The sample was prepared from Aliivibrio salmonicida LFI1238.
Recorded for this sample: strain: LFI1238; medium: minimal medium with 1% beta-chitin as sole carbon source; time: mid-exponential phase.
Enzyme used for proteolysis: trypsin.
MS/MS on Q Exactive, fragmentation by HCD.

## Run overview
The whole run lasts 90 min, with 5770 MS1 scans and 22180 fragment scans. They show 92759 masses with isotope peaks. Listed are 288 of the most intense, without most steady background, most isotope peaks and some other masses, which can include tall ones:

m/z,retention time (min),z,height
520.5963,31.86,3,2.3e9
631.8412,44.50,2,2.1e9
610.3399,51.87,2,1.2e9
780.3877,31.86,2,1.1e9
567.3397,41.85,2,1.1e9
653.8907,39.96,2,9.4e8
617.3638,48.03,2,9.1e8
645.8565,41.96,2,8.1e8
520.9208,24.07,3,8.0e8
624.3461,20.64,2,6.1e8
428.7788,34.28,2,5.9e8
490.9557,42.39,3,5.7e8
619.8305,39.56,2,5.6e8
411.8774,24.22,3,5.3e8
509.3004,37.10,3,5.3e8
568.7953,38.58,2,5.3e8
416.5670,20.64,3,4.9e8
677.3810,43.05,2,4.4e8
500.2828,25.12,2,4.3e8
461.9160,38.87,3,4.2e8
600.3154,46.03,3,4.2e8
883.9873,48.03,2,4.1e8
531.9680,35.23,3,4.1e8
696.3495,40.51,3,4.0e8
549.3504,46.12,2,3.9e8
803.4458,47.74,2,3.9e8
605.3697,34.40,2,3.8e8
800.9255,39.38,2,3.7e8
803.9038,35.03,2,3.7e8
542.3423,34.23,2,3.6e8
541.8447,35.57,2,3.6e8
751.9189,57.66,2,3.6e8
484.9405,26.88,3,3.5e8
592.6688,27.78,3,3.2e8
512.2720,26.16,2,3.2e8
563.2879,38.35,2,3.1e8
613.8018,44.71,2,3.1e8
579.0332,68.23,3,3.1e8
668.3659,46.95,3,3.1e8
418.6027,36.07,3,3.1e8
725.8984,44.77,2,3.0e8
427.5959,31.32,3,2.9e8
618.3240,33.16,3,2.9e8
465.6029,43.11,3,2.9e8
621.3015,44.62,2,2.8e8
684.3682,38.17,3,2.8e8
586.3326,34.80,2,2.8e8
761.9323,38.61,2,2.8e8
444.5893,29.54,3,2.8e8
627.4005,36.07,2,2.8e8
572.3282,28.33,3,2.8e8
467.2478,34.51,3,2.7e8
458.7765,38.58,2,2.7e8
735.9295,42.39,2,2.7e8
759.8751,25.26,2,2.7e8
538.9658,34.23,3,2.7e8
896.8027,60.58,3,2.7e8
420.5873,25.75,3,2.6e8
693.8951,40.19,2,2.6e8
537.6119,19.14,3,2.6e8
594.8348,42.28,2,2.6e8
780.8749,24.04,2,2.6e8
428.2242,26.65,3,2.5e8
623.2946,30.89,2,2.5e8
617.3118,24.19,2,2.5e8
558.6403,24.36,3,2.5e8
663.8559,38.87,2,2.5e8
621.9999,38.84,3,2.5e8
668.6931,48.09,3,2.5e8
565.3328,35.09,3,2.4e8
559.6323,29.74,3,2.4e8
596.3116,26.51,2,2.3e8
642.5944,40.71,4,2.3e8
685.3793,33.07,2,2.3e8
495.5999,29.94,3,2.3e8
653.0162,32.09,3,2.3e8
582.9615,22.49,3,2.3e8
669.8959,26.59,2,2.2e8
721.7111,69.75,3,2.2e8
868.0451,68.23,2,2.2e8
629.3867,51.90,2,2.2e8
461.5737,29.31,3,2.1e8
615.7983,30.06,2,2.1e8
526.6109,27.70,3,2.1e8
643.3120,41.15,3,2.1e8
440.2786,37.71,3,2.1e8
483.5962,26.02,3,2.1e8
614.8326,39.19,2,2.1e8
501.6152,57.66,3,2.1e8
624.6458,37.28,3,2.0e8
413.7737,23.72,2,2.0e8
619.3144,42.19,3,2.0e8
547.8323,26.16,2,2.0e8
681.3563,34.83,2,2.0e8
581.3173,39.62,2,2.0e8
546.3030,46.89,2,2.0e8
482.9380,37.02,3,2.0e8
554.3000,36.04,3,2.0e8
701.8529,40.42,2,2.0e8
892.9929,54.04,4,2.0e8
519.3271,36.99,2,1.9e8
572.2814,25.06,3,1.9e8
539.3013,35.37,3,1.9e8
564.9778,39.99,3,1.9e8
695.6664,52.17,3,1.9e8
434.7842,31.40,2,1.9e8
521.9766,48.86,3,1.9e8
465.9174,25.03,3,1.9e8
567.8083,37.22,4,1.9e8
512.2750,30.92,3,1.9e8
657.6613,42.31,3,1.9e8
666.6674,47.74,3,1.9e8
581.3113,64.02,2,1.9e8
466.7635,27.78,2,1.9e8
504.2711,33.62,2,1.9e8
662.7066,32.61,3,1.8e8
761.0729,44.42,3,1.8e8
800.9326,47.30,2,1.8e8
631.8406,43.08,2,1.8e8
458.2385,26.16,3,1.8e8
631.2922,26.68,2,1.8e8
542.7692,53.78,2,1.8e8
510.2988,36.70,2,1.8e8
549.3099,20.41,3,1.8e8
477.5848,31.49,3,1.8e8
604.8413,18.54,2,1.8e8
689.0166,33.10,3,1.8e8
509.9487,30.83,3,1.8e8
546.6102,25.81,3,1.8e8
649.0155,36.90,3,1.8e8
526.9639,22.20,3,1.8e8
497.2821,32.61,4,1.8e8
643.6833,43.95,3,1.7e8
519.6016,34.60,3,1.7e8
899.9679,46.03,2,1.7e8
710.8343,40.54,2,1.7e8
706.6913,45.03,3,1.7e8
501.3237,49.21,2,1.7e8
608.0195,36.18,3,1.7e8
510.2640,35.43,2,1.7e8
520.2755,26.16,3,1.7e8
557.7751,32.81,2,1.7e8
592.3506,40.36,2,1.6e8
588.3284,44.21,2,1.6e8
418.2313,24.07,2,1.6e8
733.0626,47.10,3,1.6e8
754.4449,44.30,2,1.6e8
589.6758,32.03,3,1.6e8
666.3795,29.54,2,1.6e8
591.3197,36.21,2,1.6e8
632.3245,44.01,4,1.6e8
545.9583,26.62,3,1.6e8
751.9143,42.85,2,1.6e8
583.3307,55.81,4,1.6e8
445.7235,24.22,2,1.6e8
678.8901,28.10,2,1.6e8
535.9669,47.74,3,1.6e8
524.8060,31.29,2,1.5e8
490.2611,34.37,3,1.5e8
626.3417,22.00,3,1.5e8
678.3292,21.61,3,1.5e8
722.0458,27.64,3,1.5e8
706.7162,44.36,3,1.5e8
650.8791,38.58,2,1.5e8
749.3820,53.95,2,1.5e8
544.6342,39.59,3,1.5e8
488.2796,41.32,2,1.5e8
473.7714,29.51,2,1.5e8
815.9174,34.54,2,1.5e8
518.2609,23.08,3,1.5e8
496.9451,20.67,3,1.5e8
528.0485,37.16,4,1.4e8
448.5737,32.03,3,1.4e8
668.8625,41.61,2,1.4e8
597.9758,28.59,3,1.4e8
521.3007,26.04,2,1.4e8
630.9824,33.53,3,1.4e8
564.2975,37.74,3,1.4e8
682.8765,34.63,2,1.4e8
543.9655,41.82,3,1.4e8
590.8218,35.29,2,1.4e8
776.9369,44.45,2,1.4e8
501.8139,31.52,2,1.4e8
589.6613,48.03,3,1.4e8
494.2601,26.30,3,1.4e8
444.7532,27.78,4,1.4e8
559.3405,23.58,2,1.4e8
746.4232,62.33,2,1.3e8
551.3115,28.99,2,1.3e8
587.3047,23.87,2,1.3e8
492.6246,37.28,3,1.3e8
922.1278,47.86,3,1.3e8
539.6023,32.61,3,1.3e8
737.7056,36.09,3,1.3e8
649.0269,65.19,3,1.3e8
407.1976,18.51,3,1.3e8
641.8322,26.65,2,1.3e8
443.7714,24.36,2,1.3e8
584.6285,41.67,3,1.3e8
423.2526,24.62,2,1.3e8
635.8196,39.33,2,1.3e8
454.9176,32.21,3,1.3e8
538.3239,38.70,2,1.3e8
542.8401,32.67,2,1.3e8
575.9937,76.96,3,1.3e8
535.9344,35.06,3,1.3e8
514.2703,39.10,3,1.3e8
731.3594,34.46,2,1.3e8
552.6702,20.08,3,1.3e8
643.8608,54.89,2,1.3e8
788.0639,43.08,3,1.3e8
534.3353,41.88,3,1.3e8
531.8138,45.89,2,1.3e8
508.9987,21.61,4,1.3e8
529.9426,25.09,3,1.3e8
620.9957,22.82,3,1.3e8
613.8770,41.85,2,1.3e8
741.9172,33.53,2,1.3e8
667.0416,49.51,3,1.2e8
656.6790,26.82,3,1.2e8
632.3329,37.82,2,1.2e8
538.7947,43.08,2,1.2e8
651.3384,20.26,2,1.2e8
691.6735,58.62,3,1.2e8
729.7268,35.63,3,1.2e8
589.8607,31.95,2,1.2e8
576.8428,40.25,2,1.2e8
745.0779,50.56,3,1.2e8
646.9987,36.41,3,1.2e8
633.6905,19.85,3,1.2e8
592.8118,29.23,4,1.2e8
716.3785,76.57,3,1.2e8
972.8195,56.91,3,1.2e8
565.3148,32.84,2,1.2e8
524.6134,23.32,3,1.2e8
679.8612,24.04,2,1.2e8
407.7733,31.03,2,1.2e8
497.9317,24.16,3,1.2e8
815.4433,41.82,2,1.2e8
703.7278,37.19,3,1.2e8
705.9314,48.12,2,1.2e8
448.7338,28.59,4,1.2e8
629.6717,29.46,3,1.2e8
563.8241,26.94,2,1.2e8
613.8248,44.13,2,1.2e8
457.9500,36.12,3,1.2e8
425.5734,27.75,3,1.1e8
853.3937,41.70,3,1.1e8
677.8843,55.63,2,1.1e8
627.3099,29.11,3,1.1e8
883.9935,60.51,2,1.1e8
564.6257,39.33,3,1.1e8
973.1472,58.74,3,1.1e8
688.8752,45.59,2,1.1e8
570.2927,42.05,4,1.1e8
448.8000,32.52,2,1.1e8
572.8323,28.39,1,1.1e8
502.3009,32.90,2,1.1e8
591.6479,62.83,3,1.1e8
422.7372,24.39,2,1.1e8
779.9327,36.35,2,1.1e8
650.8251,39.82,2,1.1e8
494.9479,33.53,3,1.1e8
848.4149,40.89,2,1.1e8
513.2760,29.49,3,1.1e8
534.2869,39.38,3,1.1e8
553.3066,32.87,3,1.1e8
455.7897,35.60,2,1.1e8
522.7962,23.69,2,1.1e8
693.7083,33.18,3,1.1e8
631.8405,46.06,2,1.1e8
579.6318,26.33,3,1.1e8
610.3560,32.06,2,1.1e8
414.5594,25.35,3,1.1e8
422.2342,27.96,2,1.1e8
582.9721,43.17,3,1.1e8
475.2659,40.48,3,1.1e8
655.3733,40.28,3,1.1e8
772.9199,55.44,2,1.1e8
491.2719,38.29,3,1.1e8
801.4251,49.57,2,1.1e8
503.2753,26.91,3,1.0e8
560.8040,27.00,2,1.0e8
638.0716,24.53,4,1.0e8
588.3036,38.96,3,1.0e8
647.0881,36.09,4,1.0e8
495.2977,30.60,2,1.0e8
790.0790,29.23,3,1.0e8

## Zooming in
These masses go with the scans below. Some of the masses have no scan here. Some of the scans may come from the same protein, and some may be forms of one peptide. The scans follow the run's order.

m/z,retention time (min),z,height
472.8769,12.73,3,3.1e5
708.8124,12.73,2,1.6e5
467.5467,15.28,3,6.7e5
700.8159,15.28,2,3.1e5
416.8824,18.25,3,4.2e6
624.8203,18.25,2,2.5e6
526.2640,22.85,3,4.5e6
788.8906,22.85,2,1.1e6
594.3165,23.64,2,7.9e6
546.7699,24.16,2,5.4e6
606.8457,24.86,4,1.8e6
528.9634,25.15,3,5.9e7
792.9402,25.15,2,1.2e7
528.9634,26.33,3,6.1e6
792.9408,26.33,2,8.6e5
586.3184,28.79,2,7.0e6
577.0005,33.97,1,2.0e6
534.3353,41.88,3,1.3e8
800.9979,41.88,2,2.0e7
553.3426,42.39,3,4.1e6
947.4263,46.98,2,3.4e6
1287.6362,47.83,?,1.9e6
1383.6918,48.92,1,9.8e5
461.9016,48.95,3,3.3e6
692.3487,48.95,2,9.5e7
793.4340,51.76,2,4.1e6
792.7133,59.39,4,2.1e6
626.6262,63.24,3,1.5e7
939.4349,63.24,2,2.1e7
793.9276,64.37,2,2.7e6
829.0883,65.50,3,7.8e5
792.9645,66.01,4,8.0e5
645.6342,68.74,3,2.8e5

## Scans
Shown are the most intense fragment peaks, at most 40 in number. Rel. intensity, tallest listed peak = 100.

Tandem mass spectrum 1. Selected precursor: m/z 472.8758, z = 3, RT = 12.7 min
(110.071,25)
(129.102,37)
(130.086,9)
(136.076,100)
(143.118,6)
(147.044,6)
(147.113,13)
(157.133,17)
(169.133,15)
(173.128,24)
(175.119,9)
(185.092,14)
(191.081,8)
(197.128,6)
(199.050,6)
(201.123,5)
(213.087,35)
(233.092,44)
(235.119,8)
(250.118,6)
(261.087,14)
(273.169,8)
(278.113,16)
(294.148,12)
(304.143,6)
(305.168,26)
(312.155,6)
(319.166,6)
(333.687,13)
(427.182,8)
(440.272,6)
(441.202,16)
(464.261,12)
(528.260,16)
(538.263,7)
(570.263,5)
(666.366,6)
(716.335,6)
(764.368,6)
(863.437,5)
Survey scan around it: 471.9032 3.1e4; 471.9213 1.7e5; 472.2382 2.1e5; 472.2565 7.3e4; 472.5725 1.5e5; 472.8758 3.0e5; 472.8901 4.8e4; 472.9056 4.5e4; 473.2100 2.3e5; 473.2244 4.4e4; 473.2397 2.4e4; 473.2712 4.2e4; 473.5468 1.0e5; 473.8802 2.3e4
Matches:
* YNPDVDNAPHM[Oxidation]K (confidence 90%)
Interpreted peaks: 147.113 -> y1 | 294.148 -> y2 | 528.260 -> y4 | 570.263 -> y10++ | 278.113 -> b2 | 129.102 -> y1-H2O | 130.086 -> y1-NH3 | 464.261 -> y4-CH4SO | 764.368 -> y7-CH4SO | 863.437 -> y8-CH4SO | 538.263 -> y10-CH4SO++ | 261.087 -> b2-NH3 | 250.118 -> a2 | 312.155 -> internal PDV | 427.182 -> internal PDVD | 110.071 -> imm. H | 136.076 -> imm. Y

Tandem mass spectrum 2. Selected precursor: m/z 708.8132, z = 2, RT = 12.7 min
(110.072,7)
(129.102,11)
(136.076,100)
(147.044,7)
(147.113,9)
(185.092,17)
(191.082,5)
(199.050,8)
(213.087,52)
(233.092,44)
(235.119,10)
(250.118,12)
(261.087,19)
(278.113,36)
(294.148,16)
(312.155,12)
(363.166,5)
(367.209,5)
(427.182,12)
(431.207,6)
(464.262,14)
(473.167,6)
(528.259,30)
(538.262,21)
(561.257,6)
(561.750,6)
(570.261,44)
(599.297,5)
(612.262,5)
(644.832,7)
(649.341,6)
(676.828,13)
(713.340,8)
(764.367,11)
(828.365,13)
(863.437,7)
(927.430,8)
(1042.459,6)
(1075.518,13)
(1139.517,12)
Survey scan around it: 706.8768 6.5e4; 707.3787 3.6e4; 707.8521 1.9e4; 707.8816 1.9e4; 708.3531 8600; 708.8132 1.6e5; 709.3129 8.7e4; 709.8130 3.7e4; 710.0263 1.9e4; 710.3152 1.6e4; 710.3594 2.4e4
The same neutral mass as scan 1, in a different charge state and at about the same time. Recurring here: scan 1's b2, y1, y2, y4 and y10++.
Matches:
* YNPDVDNAPHM[Oxidation]K (confidence 99%)
Interpreted peaks: 147.113 -> y1 | 294.148 -> y2 | 431.207 -> y3 | 528.259 -> y4 | 599.297 -> y5 | 713.340 -> y6 | 828.365 -> y7 | 927.430 -> y8 | 1042.459 -> y9 | 1139.517 -> y10 | 570.261 -> y10++ | 278.113 -> b2 | 129.102 -> y1-H2O | 367.209 -> y3-CH4SO | 464.262 -> y4-CH4SO | 649.341 -> y6-CH4SO | 764.367 -> y7-CH4SO | 863.437 -> y8-CH4SO | 1075.518 -> y10-CH4SO | 538.262 -> y10-CH4SO++ | 561.257 -> y10-H2O++ | 561.750 -> y10-NH3++ | 261.087 -> b2-NH3 | 473.167 -> b4-NH3 | 250.118 -> a2 | 185.092 -> internal PD-CO | 213.087 -> internal PD | 235.119 -> internal PH | 312.155 -> internal PDV | 427.182 -> internal PDVD | 612.262 -> internal PDVDNA | 110.072 -> imm. H | 136.076 -> imm. Y

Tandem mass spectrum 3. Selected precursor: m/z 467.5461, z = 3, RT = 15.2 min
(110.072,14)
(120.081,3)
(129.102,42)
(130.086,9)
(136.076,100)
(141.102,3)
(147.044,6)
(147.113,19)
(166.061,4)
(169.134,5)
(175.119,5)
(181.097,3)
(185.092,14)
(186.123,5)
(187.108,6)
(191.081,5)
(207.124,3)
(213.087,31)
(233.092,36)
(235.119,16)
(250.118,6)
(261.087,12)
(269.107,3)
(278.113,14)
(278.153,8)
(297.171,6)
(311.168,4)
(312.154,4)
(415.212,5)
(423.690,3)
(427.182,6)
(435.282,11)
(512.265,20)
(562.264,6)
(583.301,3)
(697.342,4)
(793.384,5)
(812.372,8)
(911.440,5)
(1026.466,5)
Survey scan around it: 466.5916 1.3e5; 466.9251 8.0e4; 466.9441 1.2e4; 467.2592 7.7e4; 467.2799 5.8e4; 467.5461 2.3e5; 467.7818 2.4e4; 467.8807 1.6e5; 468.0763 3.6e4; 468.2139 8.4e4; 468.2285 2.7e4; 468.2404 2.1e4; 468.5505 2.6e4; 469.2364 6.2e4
Relative to scan 1, this peptide measures about 15.99 Da lighter. The peaks in common include scan 1's b2 and y1. Moved by the same mass, divided by the ion's charge: that scan's y2 to 278.153, y4 to 512.265, y10++ to 562.264.
Matches:
* YNPDVDNAPHMK (confidence 99%)
Interpreted peaks: 147.113 -> y1 | 278.153 -> y2 | 415.212 -> y3 | 512.265 -> y4 | 583.301 -> y5 | 697.342 -> y6 | 812.372 -> y7 | 911.440 -> y8 | 1026.466 -> y9 | 562.264 -> y10++ | 278.113 -> b2 | 129.102 -> y1-H2O | 130.086 -> y1-NH3 | 261.087 -> b2-NH3 | 250.118 -> a2 | 185.092 -> internal PD-CO | 207.124 -> internal PH-CO | 213.087 -> internal PD | 235.119 -> internal PH | 269.107 -> internal HM | 312.154 -> internal PDV | 427.182 -> internal PDVD | 110.072 -> imm. H | 136.076 -> imm. Y

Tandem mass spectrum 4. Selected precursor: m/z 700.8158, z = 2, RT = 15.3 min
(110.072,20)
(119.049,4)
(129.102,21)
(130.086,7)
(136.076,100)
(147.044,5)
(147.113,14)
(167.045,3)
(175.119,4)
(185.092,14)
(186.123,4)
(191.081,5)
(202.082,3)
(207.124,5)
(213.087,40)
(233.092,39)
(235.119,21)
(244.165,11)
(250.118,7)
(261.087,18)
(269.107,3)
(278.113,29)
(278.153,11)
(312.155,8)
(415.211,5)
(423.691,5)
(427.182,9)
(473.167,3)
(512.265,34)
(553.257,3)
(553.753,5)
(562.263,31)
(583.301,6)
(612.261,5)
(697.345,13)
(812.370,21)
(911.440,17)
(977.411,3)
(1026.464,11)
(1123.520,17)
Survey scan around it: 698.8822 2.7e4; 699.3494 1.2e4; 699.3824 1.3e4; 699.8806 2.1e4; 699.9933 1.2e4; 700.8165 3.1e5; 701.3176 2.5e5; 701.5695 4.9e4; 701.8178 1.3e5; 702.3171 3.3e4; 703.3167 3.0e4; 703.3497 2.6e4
Same neutral mass as scan 3, in a different charge state and at about the same time. Shared peaks include scan 3's y3, y4, y5, y6, y7, y8, y9 and y10++.
Matches:
* YNPDVDNAPHMK (confidence 99%)
Interpreted peaks: 147.113 -> y1 | 278.153 -> y2 | 415.211 -> y3 | 512.265 -> y4 | 583.301 -> y5 | 697.345 -> y6 | 812.370 -> y7 | 911.440 -> y8 | 1026.464 -> y9 | 1123.520 -> y10 | 562.263 -> y10++ | 278.113 -> b2 | 129.102 -> y1-H2O | 130.086 -> y1-NH3 | 553.257 -> y10-H2O++ | 553.753 -> y10-NH3++ | 261.087 -> b2-NH3 | 473.167 -> b4-NH3 | 250.118 -> a2 | 185.092 -> internal PD-CO | 207.124 -> internal PH-CO | 213.087 -> internal PD | 235.119 -> internal PH | 269.107 -> internal HM | 312.155 -> internal PDV | 427.182 -> internal PDVD | 612.261 -> internal PDVDNA | 110.072 -> imm. H | 136.076 -> imm. Y

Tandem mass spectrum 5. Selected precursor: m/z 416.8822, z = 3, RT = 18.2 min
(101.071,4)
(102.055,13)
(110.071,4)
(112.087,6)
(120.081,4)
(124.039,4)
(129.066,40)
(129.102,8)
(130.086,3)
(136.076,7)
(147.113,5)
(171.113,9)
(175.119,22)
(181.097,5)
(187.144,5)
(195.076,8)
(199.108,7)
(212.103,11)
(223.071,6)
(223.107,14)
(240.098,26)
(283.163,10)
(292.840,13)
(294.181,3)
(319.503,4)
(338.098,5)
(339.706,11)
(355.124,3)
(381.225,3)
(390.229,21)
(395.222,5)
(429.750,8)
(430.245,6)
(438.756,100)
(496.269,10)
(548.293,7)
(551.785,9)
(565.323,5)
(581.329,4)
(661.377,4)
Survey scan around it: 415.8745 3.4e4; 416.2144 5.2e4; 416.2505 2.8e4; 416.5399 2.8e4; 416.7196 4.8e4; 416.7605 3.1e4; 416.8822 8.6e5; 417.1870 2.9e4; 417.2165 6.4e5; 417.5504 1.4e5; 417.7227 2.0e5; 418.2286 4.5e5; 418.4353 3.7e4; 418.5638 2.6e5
Matches:
* EQDPTISFRR (confidence 99%)
Interpreted peaks: 175.119 -> y1 | 565.323 -> y4 | 283.163 -> y4++ | 339.706 -> y5++ | 390.229 -> y6++ | 438.756 -> y7++ | 292.840 -> y7+++ | 496.269 -> y8++ | 548.293 -> y4-NH3 | 661.377 -> y5-NH3 | 381.225 -> y6-H2O++ | 429.750 -> y7-H2O++ | 430.245 -> y7-NH3++ | 551.785 -> y9-NH3++ | 240.098 -> b2-H2O | 355.124 -> b3-H2O | 102.055 -> a1 | 171.113 -> internal PT-CO | 181.097 -> internal PT-H2O | 199.108 -> internal PT | 101.071 -> imm. Q | 112.087 -> imm. R-NH3 | 120.081 -> imm. F

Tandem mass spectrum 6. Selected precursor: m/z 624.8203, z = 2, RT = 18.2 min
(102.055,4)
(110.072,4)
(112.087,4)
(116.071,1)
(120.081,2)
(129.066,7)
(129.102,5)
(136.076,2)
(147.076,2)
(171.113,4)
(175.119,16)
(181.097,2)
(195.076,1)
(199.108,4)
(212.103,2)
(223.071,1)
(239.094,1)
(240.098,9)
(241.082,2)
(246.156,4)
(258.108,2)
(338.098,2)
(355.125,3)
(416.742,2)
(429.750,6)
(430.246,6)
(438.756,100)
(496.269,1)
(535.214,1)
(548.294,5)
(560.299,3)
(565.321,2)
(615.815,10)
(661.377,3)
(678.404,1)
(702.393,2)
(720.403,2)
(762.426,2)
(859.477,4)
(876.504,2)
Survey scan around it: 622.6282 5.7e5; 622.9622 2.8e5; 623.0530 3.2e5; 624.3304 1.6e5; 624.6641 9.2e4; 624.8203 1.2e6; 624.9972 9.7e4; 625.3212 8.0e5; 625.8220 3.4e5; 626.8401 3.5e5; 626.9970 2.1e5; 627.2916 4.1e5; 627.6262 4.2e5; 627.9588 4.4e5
The same neutral mass as scan 5, in a different charge state and at about the same time. The peaks in common include that scan's y1, y4, y7++ and y8++.
Matches:
* EQDPTISFRR (confidence 99%)
Interpreted peaks: 175.119 -> y1 | 565.321 -> y4 | 678.404 -> y5 | 876.504 -> y7 | 438.756 -> y7++ | 496.269 -> y8++ | 560.299 -> y9++ | 258.108 -> b2 | 548.294 -> y4-NH3 | 661.377 -> y5-NH3 | 762.426 -> y6-NH3 | 859.477 -> y7-NH3 | 429.750 -> y7-H2O++ | 430.246 -> y7-NH3++ | 240.098 -> b2-H2O | 241.082 -> b2-NH3 | 355.125 -> b3-H2O | 102.055 -> a1 | 615.815 -> p-H2O++ | 171.113 -> internal PT-CO | 181.097 -> internal PT-H2O | 199.108 -> internal PT | 702.393 -> internal PTISFR | 112.087 -> imm. R-NH3 | 120.081 -> imm. F

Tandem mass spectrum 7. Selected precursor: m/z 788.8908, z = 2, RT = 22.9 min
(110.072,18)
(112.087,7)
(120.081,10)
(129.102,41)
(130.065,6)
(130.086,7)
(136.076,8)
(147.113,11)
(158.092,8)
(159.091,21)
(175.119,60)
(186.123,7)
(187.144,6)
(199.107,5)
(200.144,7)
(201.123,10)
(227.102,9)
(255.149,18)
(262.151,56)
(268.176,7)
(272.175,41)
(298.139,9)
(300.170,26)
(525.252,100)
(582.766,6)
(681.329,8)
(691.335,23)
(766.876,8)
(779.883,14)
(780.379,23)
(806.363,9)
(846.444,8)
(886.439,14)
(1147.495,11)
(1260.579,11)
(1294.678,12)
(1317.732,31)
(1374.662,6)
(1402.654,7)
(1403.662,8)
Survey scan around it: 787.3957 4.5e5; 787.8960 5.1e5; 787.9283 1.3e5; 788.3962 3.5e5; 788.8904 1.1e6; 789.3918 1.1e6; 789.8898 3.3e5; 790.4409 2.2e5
Matches:
* WLIDSRDTATNER (confidence 99%)
Interpreted peaks: 175.119 -> y1 | 691.335 -> y6 | 806.363 -> y7 | 525.252 -> y9++ | 582.766 -> y10++ | 300.170 -> b2 | 886.439 -> b7 | 1402.654 -> b12 | 158.092 -> y1-NH3 | 1147.495 -> y10-NH3 | 1260.579 -> y11-NH3 | 272.175 -> a2 | 1374.662 -> a12 | 779.883 -> p-H2O++ | 780.379 -> p-NH3++ | 112.087 -> imm. R-NH3 | 159.091 -> imm. W | 1403.662 -> b12 13C

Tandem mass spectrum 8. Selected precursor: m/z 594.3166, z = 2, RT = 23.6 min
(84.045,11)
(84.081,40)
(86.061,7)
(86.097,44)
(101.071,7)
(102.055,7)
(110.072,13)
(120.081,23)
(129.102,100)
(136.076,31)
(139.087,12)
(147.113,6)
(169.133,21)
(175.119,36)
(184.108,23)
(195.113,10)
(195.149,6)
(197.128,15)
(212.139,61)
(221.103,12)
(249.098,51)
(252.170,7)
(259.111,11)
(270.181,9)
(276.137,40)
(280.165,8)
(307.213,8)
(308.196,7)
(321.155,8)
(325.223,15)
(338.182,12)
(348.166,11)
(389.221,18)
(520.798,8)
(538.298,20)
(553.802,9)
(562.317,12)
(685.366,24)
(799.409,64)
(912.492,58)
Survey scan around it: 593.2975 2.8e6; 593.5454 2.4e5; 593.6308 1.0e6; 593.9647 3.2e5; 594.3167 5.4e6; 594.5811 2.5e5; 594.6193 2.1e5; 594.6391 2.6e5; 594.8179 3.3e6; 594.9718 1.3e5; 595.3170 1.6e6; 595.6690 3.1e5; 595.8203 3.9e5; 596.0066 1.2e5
Matches:
* M[Oxidation]KLNFSIYR (confidence 99%)
Interpreted peaks: 175.119 -> y1 | 338.182 -> y2 | 538.298 -> y4 | 685.366 -> y5 | 799.409 -> y6 | 912.492 -> y7 | 520.798 -> y8++ | 276.137 -> b2 | 389.221 -> b3 | 321.155 -> y2-NH3 | 212.139 -> b2-CH4SO | 259.111 -> b2-NH3 | 325.223 -> b3-CH4SO | 562.317 -> p-CH4SO++ | 84.081 -> imm. K-NH3 | 86.097 -> imm. L/I | 120.081 -> imm. F | 136.076 -> imm. Y

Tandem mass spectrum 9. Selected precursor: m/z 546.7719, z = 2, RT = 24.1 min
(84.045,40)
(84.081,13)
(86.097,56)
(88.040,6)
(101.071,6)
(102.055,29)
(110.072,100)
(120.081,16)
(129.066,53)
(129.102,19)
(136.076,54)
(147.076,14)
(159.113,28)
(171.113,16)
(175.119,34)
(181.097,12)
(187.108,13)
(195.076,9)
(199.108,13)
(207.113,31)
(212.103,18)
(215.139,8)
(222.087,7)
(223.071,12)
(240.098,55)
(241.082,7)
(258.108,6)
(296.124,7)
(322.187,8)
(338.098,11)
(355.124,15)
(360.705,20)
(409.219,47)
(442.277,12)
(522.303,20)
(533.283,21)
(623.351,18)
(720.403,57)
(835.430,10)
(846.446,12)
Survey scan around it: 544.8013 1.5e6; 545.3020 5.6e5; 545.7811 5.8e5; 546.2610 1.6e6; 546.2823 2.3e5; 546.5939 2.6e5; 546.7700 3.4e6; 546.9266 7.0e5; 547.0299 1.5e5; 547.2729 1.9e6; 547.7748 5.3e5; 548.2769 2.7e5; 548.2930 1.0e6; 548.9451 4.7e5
Relative to scan 5, the neutral mass is about 156.10 Da lighter. Recurring here: scan 5's y1. Moved by the same mass, divided by the ion's charge: that scan's y4 to 409.219 (y3 here), y7++ to 360.705 (y6++ here).
Matches:
* EQDPTISFR (confidence 99%)
Interpreted peaks: 175.119 -> y1 | 322.187 -> y2 | 409.219 -> y3 | 522.303 -> y4 | 623.351 -> y5 | 720.403 -> y6 | 360.705 -> y6++ | 835.430 -> y7 | 258.108 -> b2 | 240.098 -> b2-H2O | 241.082 -> b2-NH3 | 355.124 -> b3-H2O | 102.055 -> a1 | 171.113 -> internal PT-CO | 181.097 -> internal PT-H2O | 199.108 -> internal PT | 215.139 -> internal TI | 84.045 -> imm. E-H2O | 86.097 -> imm. L/I | 88.040 -> imm. D | 101.071 -> imm. Q | 120.081 -> imm. F

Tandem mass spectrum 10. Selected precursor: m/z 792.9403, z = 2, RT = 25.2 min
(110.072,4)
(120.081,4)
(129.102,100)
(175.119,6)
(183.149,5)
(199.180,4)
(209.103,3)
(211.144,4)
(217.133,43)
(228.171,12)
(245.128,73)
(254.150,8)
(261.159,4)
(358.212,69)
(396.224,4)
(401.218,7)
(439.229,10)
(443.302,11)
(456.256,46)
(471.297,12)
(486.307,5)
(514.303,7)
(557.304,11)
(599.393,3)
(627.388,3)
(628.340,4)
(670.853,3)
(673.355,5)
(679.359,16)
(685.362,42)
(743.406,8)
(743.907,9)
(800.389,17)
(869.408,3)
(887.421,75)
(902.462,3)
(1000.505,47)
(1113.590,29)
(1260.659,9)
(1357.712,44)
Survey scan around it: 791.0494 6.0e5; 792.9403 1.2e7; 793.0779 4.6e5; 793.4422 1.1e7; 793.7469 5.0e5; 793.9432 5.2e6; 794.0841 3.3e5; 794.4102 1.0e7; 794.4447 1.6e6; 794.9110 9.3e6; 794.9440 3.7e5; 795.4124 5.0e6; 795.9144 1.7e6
Matches:
* VKPFLISDGATPPSR (confidence 99%)
Interpreted peaks: 175.119 -> y1 | 456.256 -> y4 | 557.304 -> y5 | 628.340 -> y6 | 685.362 -> y7 | 800.389 -> y8 | 887.421 -> y9 | 1000.505 -> y10 | 1113.590 -> y11 | 1260.659 -> y12 | 1357.712 -> y13 | 679.359 -> y13++ | 743.406 -> y14++ | 228.171 -> b2 | 439.229 -> y4-NH3 | 869.408 -> y9-H2O | 211.144 -> b2-NH3 | 217.133 -> internal PF-CO | 245.128 -> internal PF | 261.159 -> internal FL | 358.212 -> internal PFL | 471.297 -> internal PFLI | 486.307 -> internal KPFL | 673.355 -> internal PFLISD | 120.081 -> imm. F | 743.907 -> y14++ 13C

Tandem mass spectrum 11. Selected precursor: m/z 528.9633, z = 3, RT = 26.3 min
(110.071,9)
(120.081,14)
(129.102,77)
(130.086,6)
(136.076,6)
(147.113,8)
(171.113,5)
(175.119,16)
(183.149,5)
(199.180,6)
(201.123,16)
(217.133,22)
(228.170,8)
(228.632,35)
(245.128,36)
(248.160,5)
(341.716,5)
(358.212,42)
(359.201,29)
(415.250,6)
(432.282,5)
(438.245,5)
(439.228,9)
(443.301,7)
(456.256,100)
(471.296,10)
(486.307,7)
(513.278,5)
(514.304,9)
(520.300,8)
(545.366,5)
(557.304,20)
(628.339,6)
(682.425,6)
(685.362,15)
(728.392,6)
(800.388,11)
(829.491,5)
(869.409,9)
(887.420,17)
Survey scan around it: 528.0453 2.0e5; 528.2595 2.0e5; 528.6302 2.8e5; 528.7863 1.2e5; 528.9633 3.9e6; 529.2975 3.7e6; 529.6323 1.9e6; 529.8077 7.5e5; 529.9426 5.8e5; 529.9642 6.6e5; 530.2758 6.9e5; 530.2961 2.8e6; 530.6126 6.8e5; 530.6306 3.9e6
Same neutral mass as scan 10, at another charge. Shared peaks include scan 10's b2, y1, y4, y5, y6, y7, y8 and y9.
Matches:
* VKPFLISDGATPPSR (confidence 99%)
Interpreted peaks: 175.119 -> y1 | 359.201 -> y3 | 456.256 -> y4 | 228.632 -> y4++ | 557.304 -> y5 | 628.339 -> y6 | 685.362 -> y7 | 800.388 -> y8 | 887.420 -> y9 | 228.170 -> b2 | 438.245 -> y4-H2O | 439.228 -> y4-NH3 | 869.409 -> y9-H2O | 201.123 -> internal IS | 217.133 -> internal PF-CO | 245.128 -> internal PF | 358.212 -> internal PFL | 471.296 -> internal PFLI | 486.307 -> internal KPFL | 120.081 -> imm. F
Another precursor seems to contribute: EVFHIALTK, charge 2, m/z 529.31; its peaks: 147.113 -> y1 | 248.160 -> y2 | 432.282 -> y4 | 545.366 -> y5 | 682.425 -> y6 | 829.491 -> y7

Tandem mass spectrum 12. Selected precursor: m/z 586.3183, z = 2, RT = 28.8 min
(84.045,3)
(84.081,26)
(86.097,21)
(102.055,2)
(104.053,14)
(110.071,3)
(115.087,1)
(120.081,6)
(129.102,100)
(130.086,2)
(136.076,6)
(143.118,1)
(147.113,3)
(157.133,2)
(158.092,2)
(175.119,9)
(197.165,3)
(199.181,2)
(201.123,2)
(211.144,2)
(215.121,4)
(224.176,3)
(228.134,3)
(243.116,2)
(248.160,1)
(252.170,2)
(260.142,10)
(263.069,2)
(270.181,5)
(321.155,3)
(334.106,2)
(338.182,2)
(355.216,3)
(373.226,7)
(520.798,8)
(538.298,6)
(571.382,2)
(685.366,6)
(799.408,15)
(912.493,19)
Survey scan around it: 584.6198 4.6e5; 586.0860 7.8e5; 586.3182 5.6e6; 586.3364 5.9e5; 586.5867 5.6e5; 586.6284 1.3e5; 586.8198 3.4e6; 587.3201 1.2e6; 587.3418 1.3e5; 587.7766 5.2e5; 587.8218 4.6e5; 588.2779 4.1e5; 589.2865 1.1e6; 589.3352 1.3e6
Relative to scan 8, the neutral mass is about 16.00 Da lighter. Shared peaks include that scan's y1, y2, y4, y5, y6, y7 and y8++. Moved by the same mass: that scan's b2 to 260.142, b3 to 373.226.
Matches:
* MKLNFSIYR (confidence 99%)
Interpreted peaks: 175.119 -> y1 | 338.182 -> y2 | 538.298 -> y4 | 685.366 -> y5 | 799.408 -> y6 | 912.493 -> y7 | 520.798 -> y8++ | 260.142 -> b2 | 373.226 -> b3 | 158.092 -> y1-NH3 | 321.155 -> y2-NH3 | 243.116 -> b2-NH3 | 355.216 -> b3-H2O | 201.123 -> internal SI | 228.134 -> internal LN | 84.081 -> imm. K-NH3 | 86.097 -> imm. L/I | 104.053 -> imm. M | 120.081 -> imm. F | 136.076 -> imm. Y

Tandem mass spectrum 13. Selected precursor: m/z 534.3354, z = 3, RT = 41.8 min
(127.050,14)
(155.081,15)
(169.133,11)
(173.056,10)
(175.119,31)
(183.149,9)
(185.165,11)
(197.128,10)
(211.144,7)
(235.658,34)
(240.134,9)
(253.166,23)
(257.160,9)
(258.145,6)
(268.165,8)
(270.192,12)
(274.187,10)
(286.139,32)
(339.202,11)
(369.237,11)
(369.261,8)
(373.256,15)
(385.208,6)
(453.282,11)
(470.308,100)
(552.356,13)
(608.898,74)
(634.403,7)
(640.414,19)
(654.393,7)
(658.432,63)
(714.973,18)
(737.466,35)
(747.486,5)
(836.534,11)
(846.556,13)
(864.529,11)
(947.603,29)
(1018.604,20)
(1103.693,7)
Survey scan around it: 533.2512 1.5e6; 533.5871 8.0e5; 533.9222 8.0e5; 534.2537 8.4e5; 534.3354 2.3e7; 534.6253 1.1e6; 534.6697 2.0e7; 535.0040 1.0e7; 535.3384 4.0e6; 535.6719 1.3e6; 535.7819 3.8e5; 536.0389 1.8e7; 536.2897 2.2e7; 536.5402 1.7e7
Matches:
* GDLVIRPLPGLPVVR (confidence 99%)
Interpreted peaks: 175.119 -> y1 | 274.187 -> y2 | 373.256 -> y3 | 470.308 -> y4 | 235.658 -> y4++ | 640.414 -> y6 | 737.466 -> y7 | 369.237 -> y7++ | 947.603 -> y9 | 552.356 -> y10++ | 608.898 -> y11++ | 658.432 -> y12++ | 714.973 -> y13++ | 173.056 -> b2 | 286.139 -> b3 | 385.208 -> b4 | 654.393 -> b6 | 864.529 -> b8 | 1018.604 -> b10 | 257.160 -> y2-NH3 | 453.282 -> y4-NH3 | 258.145 -> a3 | 836.534 -> a8 | 155.081 -> internal PG | 169.133 -> internal PV-CO | 183.149 -> internal PL-CO | 197.128 -> internal PV | 211.144 -> internal PL | 268.165 -> internal LPG | 270.192 -> internal IR | 369.261 -> internal VIR

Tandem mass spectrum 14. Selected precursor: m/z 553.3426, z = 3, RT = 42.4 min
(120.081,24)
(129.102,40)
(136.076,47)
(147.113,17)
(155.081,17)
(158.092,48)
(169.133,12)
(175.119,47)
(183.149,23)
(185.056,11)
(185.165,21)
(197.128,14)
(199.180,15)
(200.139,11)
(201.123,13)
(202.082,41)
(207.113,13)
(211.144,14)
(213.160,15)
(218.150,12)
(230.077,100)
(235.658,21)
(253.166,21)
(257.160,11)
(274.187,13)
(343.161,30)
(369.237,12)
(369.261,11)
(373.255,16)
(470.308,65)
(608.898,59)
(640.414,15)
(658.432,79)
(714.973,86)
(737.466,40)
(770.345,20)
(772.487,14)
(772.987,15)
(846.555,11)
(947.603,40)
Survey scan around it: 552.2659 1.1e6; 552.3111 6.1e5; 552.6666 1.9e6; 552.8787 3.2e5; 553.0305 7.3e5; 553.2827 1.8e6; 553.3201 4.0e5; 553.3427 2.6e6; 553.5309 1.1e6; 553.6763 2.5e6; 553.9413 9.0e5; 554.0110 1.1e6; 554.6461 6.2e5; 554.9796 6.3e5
Against scan 13, this peptide measures about 57.02 Da heavier. The peaks in common include that scan's y4++, y6, y7, y7++, y9, y11++, y12++ and y13++. Moved by the same mass: that scan's b2 to 230.077, b3 to 343.161.
Matches:
* [Carbamidomethyl]-GDLVIRPLPGLPVVR (confidence 90%)
Interpreted peaks: 175.119 -> y1 | 274.187 -> y2 | 373.255 -> y3 | 470.308 -> y4 | 235.658 -> y4++ | 640.414 -> y6 | 737.466 -> y7 | 369.237 -> y7++ | 947.603 -> y9 | 608.898 -> y11++ | 658.432 -> y12++ | 714.973 -> y13++ | 772.487 -> y14++ | 230.077 -> b2 | 343.161 -> b3 | 158.092 -> y1-NH3 | 257.160 -> y2-NH3 | 202.082 -> a2 | 155.081 -> internal PG | 169.133 -> internal PV-CO | 183.149 -> internal PL-CO | 185.165 -> internal LV-CO | 197.128 -> internal PV | 211.144 -> internal PL | 213.160 -> internal LV | 369.261 -> internal VIR | 772.987 -> y14++ 13C

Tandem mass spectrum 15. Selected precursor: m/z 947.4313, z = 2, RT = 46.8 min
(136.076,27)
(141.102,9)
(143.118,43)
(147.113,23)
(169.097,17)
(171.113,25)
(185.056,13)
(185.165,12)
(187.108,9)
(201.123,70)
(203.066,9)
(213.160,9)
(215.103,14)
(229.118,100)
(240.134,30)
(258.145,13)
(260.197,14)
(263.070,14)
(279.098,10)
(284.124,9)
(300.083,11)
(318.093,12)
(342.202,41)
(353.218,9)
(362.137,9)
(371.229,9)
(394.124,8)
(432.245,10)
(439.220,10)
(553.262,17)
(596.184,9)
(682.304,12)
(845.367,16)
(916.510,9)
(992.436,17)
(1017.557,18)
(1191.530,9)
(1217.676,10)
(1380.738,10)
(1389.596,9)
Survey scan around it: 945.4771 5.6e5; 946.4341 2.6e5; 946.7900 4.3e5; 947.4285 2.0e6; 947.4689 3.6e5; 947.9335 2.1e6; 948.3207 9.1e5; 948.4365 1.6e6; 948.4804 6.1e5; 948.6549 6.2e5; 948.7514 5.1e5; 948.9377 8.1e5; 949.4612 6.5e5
Matches:
* DLIVDM[Oxidation]AQFYENYEK (confidence 99%)
Interpreted peaks: 147.113 -> y1 | 439.220 -> y3 | 553.262 -> y4 | 682.304 -> y5 | 845.367 -> y6 | 992.436 -> y7 | 1191.530 -> y9 | 229.118 -> b2 | 342.202 -> b3 | 258.145 -> y2-H2O | 1389.596 -> y11-CH4SO | 201.123 -> a2 | 185.165 -> internal IV-CO | 187.108 -> internal VD-CO | 213.160 -> internal IV | 215.103 -> internal VD | 263.070 -> internal DM[Oxidation] | 362.137 -> internal VDM[Oxidation] | 136.076 -> imm. Y

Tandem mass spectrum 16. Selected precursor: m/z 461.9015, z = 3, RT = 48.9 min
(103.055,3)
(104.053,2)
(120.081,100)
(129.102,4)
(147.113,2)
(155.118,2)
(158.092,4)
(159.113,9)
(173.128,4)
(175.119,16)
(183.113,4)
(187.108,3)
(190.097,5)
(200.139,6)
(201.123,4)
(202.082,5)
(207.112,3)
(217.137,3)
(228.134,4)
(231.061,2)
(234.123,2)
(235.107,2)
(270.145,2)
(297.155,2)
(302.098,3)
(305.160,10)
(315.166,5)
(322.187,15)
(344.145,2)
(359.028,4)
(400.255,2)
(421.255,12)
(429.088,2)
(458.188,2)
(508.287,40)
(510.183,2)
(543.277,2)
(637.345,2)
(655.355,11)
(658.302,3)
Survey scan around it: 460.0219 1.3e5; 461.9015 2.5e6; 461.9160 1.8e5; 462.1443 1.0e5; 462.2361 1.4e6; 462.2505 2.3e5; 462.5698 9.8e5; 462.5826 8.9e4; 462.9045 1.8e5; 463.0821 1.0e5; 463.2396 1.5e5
Matches:
* LSNLDDAFSVFR (confidence 99%)
Interpreted peaks: 175.119 -> y1 | 322.187 -> y2 | 421.255 -> y3 | 508.287 -> y4 | 655.355 -> y5 | 201.123 -> b2 | 315.166 -> b3 | 543.277 -> b5 | 658.302 -> b6 | 158.092 -> y1-NH3 | 305.160 -> y2-NH3 | 637.345 -> y5-H2O | 183.113 -> b2-H2O | 297.155 -> b3-H2O | 173.128 -> a2 | 159.113 -> internal SV-CO | 187.108 -> internal SV | 200.139 -> internal NL-CO | 202.082 -> internal SN | 207.112 -> internal FS-CO | 228.134 -> internal NL | 231.061 -> internal DD | 235.107 -> internal FS | 302.098 -> internal DDA | 344.145 -> internal LDD | 458.188 -> internal NLDD | 120.081 -> imm. F

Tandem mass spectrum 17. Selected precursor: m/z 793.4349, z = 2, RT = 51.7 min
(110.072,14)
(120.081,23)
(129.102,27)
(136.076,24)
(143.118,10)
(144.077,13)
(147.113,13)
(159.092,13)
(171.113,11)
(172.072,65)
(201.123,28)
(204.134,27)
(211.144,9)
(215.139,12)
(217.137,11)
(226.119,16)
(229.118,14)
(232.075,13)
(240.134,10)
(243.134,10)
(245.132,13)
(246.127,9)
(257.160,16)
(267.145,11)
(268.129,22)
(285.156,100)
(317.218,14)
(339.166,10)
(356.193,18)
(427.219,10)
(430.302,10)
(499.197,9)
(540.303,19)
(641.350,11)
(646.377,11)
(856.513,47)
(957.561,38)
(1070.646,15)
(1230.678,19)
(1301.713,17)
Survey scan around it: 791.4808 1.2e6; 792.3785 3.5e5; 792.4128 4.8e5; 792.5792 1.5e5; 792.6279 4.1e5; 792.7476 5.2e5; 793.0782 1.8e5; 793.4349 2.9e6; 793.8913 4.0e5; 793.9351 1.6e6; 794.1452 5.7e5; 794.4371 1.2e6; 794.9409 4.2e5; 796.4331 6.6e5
Matches:
* NGLAC[Carbamidomethyl]ITPLSELIGK (confidence 99%)
Interpreted peaks: 147.113 -> y1 | 204.134 -> y2 | 317.218 -> y3 | 430.302 -> y4 | 646.377 -> y6 | 856.513 -> y8 | 957.561 -> y9 | 1070.646 -> y10 | 1230.678 -> y11 | 1301.713 -> y12 | 172.072 -> b2 | 285.156 -> b3 | 356.193 -> b4 | 129.102 -> y1-H2O | 267.145 -> b3-H2O | 268.129 -> b3-NH3 | 339.166 -> b4-NH3 | 499.197 -> b5-NH3 | 144.077 -> a2 | 257.160 -> a3 | 143.118 -> internal GL-CO | 171.113 -> internal GL | 201.123 -> internal LS | 211.144 -> internal PL | 215.139 -> internal IT | 232.075 -> internal AC[Carbamidomethyl] | 243.134 -> internal EL | 427.219 -> internal PLSE | 540.303 -> internal PLSEL

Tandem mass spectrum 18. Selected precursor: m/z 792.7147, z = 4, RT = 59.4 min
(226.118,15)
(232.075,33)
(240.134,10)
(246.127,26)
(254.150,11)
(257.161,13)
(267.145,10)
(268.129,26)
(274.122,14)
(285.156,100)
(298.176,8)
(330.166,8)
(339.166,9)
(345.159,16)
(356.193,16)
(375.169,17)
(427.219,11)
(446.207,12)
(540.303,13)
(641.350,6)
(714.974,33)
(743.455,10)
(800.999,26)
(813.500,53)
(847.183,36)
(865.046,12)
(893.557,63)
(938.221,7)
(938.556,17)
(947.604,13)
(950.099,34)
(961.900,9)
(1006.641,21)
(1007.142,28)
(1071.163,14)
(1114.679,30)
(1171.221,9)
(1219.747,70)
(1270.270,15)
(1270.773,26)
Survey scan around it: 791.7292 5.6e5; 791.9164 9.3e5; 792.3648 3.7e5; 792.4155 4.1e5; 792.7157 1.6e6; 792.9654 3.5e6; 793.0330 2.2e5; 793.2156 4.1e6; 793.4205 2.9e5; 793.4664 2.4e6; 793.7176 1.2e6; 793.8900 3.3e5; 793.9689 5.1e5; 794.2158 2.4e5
Matches:
* NGLAC[Carbamidomethyl]ITPLSELIGKGDLVIRPLPGLPVVR (confidence 90%)
Interpreted peaks: 947.604 -> y9 | 714.974 -> y13++ | 800.999 -> y15++ | 865.046 -> y16++ | 893.557 -> y17++ | 950.099 -> y18++ | 1006.641 -> y19++ | 1071.163 -> y20++ | 1114.679 -> y21++ | 743.455 -> y21+++ | 1171.221 -> y22++ | 1219.747 -> y23++ | 813.500 -> y23+++ | 1270.270 -> y24++ | 847.183 -> y24+++ | 938.221 -> y26+++ | 961.900 -> y27+++ | 285.156 -> b3 | 356.193 -> b4 | 267.145 -> b3-H2O | 268.129 -> b3-NH3 | 339.166 -> b4-NH3 | 257.161 -> a3 | 232.075 -> internal AC[Carbamidomethyl] | 246.127 -> internal C[Carbamidomethyl]I-CO | 274.122 -> internal C[Carbamidomethyl]I | 298.176 -> internal PLS | 330.166 -> internal LSE | 345.159 -> internal LAC[Carbamidomethyl] | 375.169 -> internal C[Carbamidomethyl]IT | 427.219 -> internal PLSE | 446.207 -> internal AC[Carbamidomethyl]IT | 540.303 -> internal PLSEL | 938.556 -> y26+++ 13C | 1007.142 -> y19++ 13C | 1270.773 -> y24++ 13C

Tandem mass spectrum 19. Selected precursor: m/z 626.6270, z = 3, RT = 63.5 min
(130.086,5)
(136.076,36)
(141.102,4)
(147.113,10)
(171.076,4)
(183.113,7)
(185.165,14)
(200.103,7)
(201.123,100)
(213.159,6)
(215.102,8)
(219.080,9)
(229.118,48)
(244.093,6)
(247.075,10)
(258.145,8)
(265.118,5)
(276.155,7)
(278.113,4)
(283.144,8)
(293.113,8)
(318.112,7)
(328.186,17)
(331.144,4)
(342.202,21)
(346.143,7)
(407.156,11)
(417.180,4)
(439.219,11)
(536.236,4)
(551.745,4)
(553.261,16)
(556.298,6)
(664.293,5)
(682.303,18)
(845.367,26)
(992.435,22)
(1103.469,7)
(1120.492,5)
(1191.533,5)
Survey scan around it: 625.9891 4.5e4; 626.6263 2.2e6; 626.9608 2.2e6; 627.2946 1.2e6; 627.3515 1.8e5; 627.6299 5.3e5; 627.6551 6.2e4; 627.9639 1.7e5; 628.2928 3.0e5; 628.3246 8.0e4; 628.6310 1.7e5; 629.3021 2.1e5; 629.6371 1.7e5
Against scan 15, this peptide measures about 15.99 Da lighter. Recurring here: scan 15's b3, y1, y3, y4, y5, y6, y7 and y9.
Matches:
* DLIVDMAQFYENYEK (confidence 99%)
Interpreted peaks: 147.113 -> y1 | 276.155 -> y2 | 439.219 -> y3 | 553.261 -> y4 | 682.303 -> y5 | 845.367 -> y6 | 992.435 -> y7 | 1120.492 -> y8 | 1191.533 -> y9 | 229.118 -> b2 | 342.202 -> b3 | 556.298 -> b5 | 130.086 -> y1-NH3 | 258.145 -> y2-H2O | 536.236 -> y4-NH3 | 664.293 -> y5-H2O | 1103.469 -> y8-NH3 | 551.745 -> y8-H2O++ | 201.123 -> a2 | 185.165 -> internal IV-CO | 200.103 -> internal AQ | 213.159 -> internal IV | 215.102 -> internal VD | 219.080 -> internal DM-CO | 244.093 -> internal EN | 247.075 -> internal DM | 265.118 -> internal YE-CO | 278.113 -> internal NY | 293.113 -> internal YE | 318.112 -> internal DMA | 328.186 -> internal IVD | 331.144 -> internal MAQ | 346.143 -> internal VDM | 407.156 -> internal YEN | 417.180 -> internal VDMA | 136.076 -> imm. Y

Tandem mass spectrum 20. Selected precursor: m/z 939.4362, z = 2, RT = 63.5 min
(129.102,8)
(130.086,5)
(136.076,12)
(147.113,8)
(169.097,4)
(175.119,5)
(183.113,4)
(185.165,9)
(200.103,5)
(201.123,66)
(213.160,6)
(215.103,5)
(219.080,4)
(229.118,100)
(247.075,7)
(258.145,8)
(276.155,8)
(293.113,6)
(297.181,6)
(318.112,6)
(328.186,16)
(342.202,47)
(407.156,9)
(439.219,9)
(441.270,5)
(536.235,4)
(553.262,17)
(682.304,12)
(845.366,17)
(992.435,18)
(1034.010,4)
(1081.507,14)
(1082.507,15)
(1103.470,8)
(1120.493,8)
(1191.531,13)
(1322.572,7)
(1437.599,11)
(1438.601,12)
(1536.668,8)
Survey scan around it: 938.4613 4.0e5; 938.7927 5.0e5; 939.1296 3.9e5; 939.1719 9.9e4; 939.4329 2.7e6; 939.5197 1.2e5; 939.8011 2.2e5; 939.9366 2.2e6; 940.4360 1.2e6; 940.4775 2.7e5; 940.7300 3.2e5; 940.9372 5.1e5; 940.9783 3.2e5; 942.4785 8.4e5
The same neutral mass as scan 19, at another charge and at about the same time. Shared peaks include that scan's y2, y3, y4, y5, y6, y7, y8 and y9.
Matches:
* DLIVDMAQFYENYEK (confidence 99%)
Interpreted peaks: 147.113 -> y1 | 276.155 -> y2 | 439.219 -> y3 | 553.262 -> y4 | 682.304 -> y5 | 845.366 -> y6 | 992.435 -> y7 | 1120.493 -> y8 | 1191.531 -> y9 | 1322.572 -> y10 | 1437.599 -> y11 | 1536.668 -> y12 | 229.118 -> b2 | 342.202 -> b3 | 441.270 -> b4 | 129.102 -> y1-H2O | 130.086 -> y1-NH3 | 258.145 -> y2-H2O | 536.235 -> y4-NH3 | 1103.470 -> y8-NH3 | 201.123 -> a2 | 185.165 -> internal IV-CO | 200.103 -> internal AQ | 213.160 -> internal IV | 215.103 -> internal VD | 219.080 -> internal DM-CO | 247.075 -> internal DM | 293.113 -> internal YE | 318.112 -> internal DMA | 328.186 -> internal IVD | 407.156 -> internal YEN | 136.076 -> imm. Y | 1438.601 -> y11 13C

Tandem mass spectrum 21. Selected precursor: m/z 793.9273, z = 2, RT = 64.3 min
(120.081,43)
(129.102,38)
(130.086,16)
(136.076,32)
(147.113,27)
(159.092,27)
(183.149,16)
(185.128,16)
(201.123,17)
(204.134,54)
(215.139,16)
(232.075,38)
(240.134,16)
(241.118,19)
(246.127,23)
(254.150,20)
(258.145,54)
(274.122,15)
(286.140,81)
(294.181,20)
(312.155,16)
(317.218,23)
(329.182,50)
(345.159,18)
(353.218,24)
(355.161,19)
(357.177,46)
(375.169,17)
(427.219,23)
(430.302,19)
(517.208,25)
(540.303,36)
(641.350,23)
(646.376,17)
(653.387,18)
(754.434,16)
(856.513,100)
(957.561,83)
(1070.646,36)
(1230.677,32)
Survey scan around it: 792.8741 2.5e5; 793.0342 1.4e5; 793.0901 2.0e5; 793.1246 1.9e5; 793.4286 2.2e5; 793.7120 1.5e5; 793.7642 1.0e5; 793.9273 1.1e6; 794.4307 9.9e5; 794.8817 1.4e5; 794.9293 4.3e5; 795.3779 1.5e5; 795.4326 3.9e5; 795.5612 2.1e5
Against scan 17, the neutral mass is about 0.98 Da heavier. The peaks in common include scan 17's y2, y3, y4, y6, y8, y9, y10 and y11. Shifted by that mass: scan 17's b3 to 286.140, b4 to 357.177.
Matches:
* N[Deamidated]GLAC[Carbamidomethyl]ITPLSELIGK (confidence 98%)
Interpreted peaks: 147.113 -> y1 | 204.134 -> y2 | 317.218 -> y3 | 430.302 -> y4 | 646.376 -> y6 | 856.513 -> y8 | 957.561 -> y9 | 1070.646 -> y10 | 1230.677 -> y11 | 286.140 -> b3 | 357.177 -> b4 | 517.208 -> b5 | 129.102 -> y1-H2O | 130.086 -> y1-NH3 | 258.145 -> a3 | 329.182 -> a4 | 185.128 -> internal LA | 201.123 -> internal LS | 215.139 -> internal IT | 232.075 -> internal AC[Carbamidomethyl] | 246.127 -> internal C[Carbamidomethyl]I-CO | 274.122 -> internal C[Carbamidomethyl]I | 345.159 -> internal LAC[Carbamidomethyl] | 375.169 -> internal C[Carbamidomethyl]IT | 427.219 -> internal PLSE | 540.303 -> internal PLSEL | 653.387 -> internal PLSELI

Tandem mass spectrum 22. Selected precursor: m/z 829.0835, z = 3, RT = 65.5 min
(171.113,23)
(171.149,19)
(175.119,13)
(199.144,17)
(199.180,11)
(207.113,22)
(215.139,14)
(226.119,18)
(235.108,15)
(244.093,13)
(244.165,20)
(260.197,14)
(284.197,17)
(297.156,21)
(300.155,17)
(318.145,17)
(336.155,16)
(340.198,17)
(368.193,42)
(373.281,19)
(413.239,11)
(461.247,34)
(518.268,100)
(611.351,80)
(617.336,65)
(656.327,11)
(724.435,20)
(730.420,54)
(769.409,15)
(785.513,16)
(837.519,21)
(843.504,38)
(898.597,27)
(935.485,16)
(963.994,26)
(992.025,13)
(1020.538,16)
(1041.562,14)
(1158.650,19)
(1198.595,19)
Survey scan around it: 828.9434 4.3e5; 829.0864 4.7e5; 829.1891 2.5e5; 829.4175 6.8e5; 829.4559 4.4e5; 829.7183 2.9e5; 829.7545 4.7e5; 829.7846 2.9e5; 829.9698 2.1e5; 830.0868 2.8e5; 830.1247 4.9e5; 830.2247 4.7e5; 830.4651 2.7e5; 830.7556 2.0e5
Matches:
* AYTLEVEEGSDM[Oxidation]M[Oxidation]VLDALILLK (confidence 90%)
Interpreted peaks: 260.197 -> y2 | 373.281 -> y3 | 785.513 -> y7 | 898.597 -> y8 | 235.108 -> b2 | 336.155 -> b3 | 1198.595 -> y21-H2O++ | 318.145 -> b3-H2O | 207.113 -> a2

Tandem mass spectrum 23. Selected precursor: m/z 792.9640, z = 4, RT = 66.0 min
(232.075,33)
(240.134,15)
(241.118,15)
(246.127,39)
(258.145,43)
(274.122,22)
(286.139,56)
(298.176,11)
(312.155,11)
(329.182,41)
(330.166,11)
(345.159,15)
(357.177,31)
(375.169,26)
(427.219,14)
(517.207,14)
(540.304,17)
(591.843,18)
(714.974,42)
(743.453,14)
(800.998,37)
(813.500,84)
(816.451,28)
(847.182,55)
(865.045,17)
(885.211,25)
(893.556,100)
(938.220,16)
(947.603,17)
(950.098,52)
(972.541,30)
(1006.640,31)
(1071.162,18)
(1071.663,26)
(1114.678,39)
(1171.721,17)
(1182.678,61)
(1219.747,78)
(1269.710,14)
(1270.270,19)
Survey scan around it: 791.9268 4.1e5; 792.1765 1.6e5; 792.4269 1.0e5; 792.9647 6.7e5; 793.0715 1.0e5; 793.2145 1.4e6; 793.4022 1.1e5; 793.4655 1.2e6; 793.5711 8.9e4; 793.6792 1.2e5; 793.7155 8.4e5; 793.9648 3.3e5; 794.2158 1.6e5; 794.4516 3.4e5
Against scan 18, this peptide measures about 1.00 Da heavier. Recurring here: scan 18's y20++, y21++, y21+++, y23++, y23+++, y24++, y24+++ and y26+++.
Matches:
* N[Deamidated]GLAC[Carbamidomethyl]ITPLSELIGKGDLVIRPLPGLPVVR (confidence 85%)
Interpreted peaks: 947.603 -> y9 | 714.974 -> y13++ | 800.998 -> y15++ | 865.045 -> y16++ | 893.556 -> y17++ | 950.098 -> y18++ | 1006.640 -> y19++ | 1071.162 -> y20++ | 1114.678 -> y21++ | 743.453 -> y21+++ | 1219.747 -> y23++ | 813.500 -> y23+++ | 1270.270 -> y24++ | 847.182 -> y24+++ | 938.220 -> y26+++ | 286.139 -> b3 | 357.177 -> b4 | 517.207 -> b5 | 258.145 -> a3 | 329.182 -> a4 | 232.075 -> internal AC[Carbamidomethyl] | 246.127 -> internal C[Carbamidomethyl]I-CO | 274.122 -> internal C[Carbamidomethyl]I | 298.176 -> internal PLS | 312.155 -> internal LSE-H2O | 330.166 -> internal LSE | 345.159 -> internal LAC[Carbamidomethyl] | 375.169 -> internal C[Carbamidomethyl]IT | 427.219 -> internal PLSE | 540.304 -> internal PLSEL | 1071.663 -> y20++ 13C

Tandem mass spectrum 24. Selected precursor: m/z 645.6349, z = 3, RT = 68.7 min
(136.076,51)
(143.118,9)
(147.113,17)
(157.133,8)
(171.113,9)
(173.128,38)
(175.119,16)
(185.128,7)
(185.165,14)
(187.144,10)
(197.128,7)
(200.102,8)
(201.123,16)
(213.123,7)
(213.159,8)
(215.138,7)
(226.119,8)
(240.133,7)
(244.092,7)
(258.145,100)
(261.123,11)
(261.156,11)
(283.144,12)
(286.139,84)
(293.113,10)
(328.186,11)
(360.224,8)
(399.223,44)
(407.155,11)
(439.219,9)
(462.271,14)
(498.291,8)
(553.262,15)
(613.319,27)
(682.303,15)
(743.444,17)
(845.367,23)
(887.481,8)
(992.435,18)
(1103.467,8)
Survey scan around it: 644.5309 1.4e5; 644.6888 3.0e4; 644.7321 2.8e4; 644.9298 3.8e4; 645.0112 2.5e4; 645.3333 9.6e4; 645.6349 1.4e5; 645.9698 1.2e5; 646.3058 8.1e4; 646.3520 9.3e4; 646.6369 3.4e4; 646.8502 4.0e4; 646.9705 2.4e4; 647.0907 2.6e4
Compared with scan 19, this peptide measures about 57.02 Da heavier. Shared peaks include scan 19's y1, y3, y4, y5, y6 and y7. Moved by the same mass: that scan's b2 to 286.139, b3 to 399.223, b5 to 613.319.
Matches:
* [Carbamidomethyl]-DLIVDMAQFYENYEK (confidence 70%)
Interpreted peaks: 147.113 -> y1 | 439.219 -> y3 | 553.262 -> y4 | 682.303 -> y5 | 845.367 -> y6 | 992.435 -> y7 | 286.139 -> b2 | 399.223 -> b3 | 498.291 -> b4 | 613.319 -> b5 | 1103.467 -> y8-NH3 | 258.145 -> a2 | 185.165 -> internal IV-CO | 200.102 -> internal AQ | 213.159 -> internal IV | 244.092 -> internal EN | 293.113 -> internal YE | 328.186 -> internal IVD | 407.155 -> internal YEN | 136.076 -> imm. Y

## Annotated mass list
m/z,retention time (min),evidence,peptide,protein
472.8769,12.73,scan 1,YNPDVDNAPHM[Oxidation]K,sdhB
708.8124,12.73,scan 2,YNPDVDNAPHM[Oxidation]K,sdhB
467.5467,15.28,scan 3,YNPDVDNAPHMK,sdhB
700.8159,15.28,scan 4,YNPDVDNAPHMK,sdhB
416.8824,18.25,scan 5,EQDPTISFRR,sdhB
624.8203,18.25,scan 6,EQDPTISFRR,sdhB
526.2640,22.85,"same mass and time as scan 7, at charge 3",WLIDSRDTATNER,sdhB
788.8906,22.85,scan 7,WLIDSRDTATNER,sdhB
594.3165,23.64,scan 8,M[Oxidation]KLNFSIYR,sdhB
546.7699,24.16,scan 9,EQDPTISFR,sdhB
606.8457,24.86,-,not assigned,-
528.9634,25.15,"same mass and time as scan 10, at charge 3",VKPFLISDGATPPSR,sdhB
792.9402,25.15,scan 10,VKPFLISDGATPPSR,sdhB
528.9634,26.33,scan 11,VKPFLISDGATPPSR,sdhB
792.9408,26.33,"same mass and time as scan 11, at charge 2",VKPFLISDGATPPSR,sdhB
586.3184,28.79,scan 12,MKLNFSIYR,sdhB
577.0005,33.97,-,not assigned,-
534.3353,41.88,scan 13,GDLVIRPLPGLPVVR,sdhB
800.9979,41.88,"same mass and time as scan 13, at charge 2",GDLVIRPLPGLPVVR,sdhB
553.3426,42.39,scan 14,[Carbamidomethyl]-GDLVIRPLPGLPVVR,sdhB
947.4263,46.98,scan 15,DLIVDM[Oxidation]AQFYENYEK,sdhB
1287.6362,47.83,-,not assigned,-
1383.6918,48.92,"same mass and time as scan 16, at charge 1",LSNLDDAFSVFR,sdhB
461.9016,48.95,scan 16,LSNLDDAFSVFR,sdhB
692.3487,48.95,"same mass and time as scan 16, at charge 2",LSNLDDAFSVFR,sdhB
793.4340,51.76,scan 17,NGLAC[Carbamidomethyl]ITPLSELIGK,sdhB
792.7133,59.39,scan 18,NGLAC[Carbamidomethyl]ITPLSELIGKGDLVIRPLPGLPVVR,sdhB
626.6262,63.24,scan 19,DLIVDMAQFYENYEK,sdhB
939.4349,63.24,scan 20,DLIVDMAQFYENYEK,sdhB
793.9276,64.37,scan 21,N[Deamidated]GLAC[Carbamidomethyl]ITPLSELIGK,sdhB
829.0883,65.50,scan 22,AYTLEVEEGSDM[Oxidation]M[Oxidation]VLDALILLK,sdhB
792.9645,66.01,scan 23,N[Deamidated]GLAC[Carbamidomethyl]ITPLSELIGKGDLVIRPLPGLPVVR,sdhB
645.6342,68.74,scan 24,[Carbamidomethyl]-DLIVDMAQFYENYEK (uncertain),"sdhB, if the peptide is right"

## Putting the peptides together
- Scans 1, 2, 3, 4, 5, 6, 7, 8, 9, 10, 11, 12, 13, 14, 15, 16, 17, 18, 19, 20, 21, 22 and 23: 12 peptides of Succinate dehydrogenase iron-sulfur subunit (sdhB, B6EHV3). These scans cover residues 1-53, 71-130 and 180-204 of its 237 residues. Scan 24 may belong here too.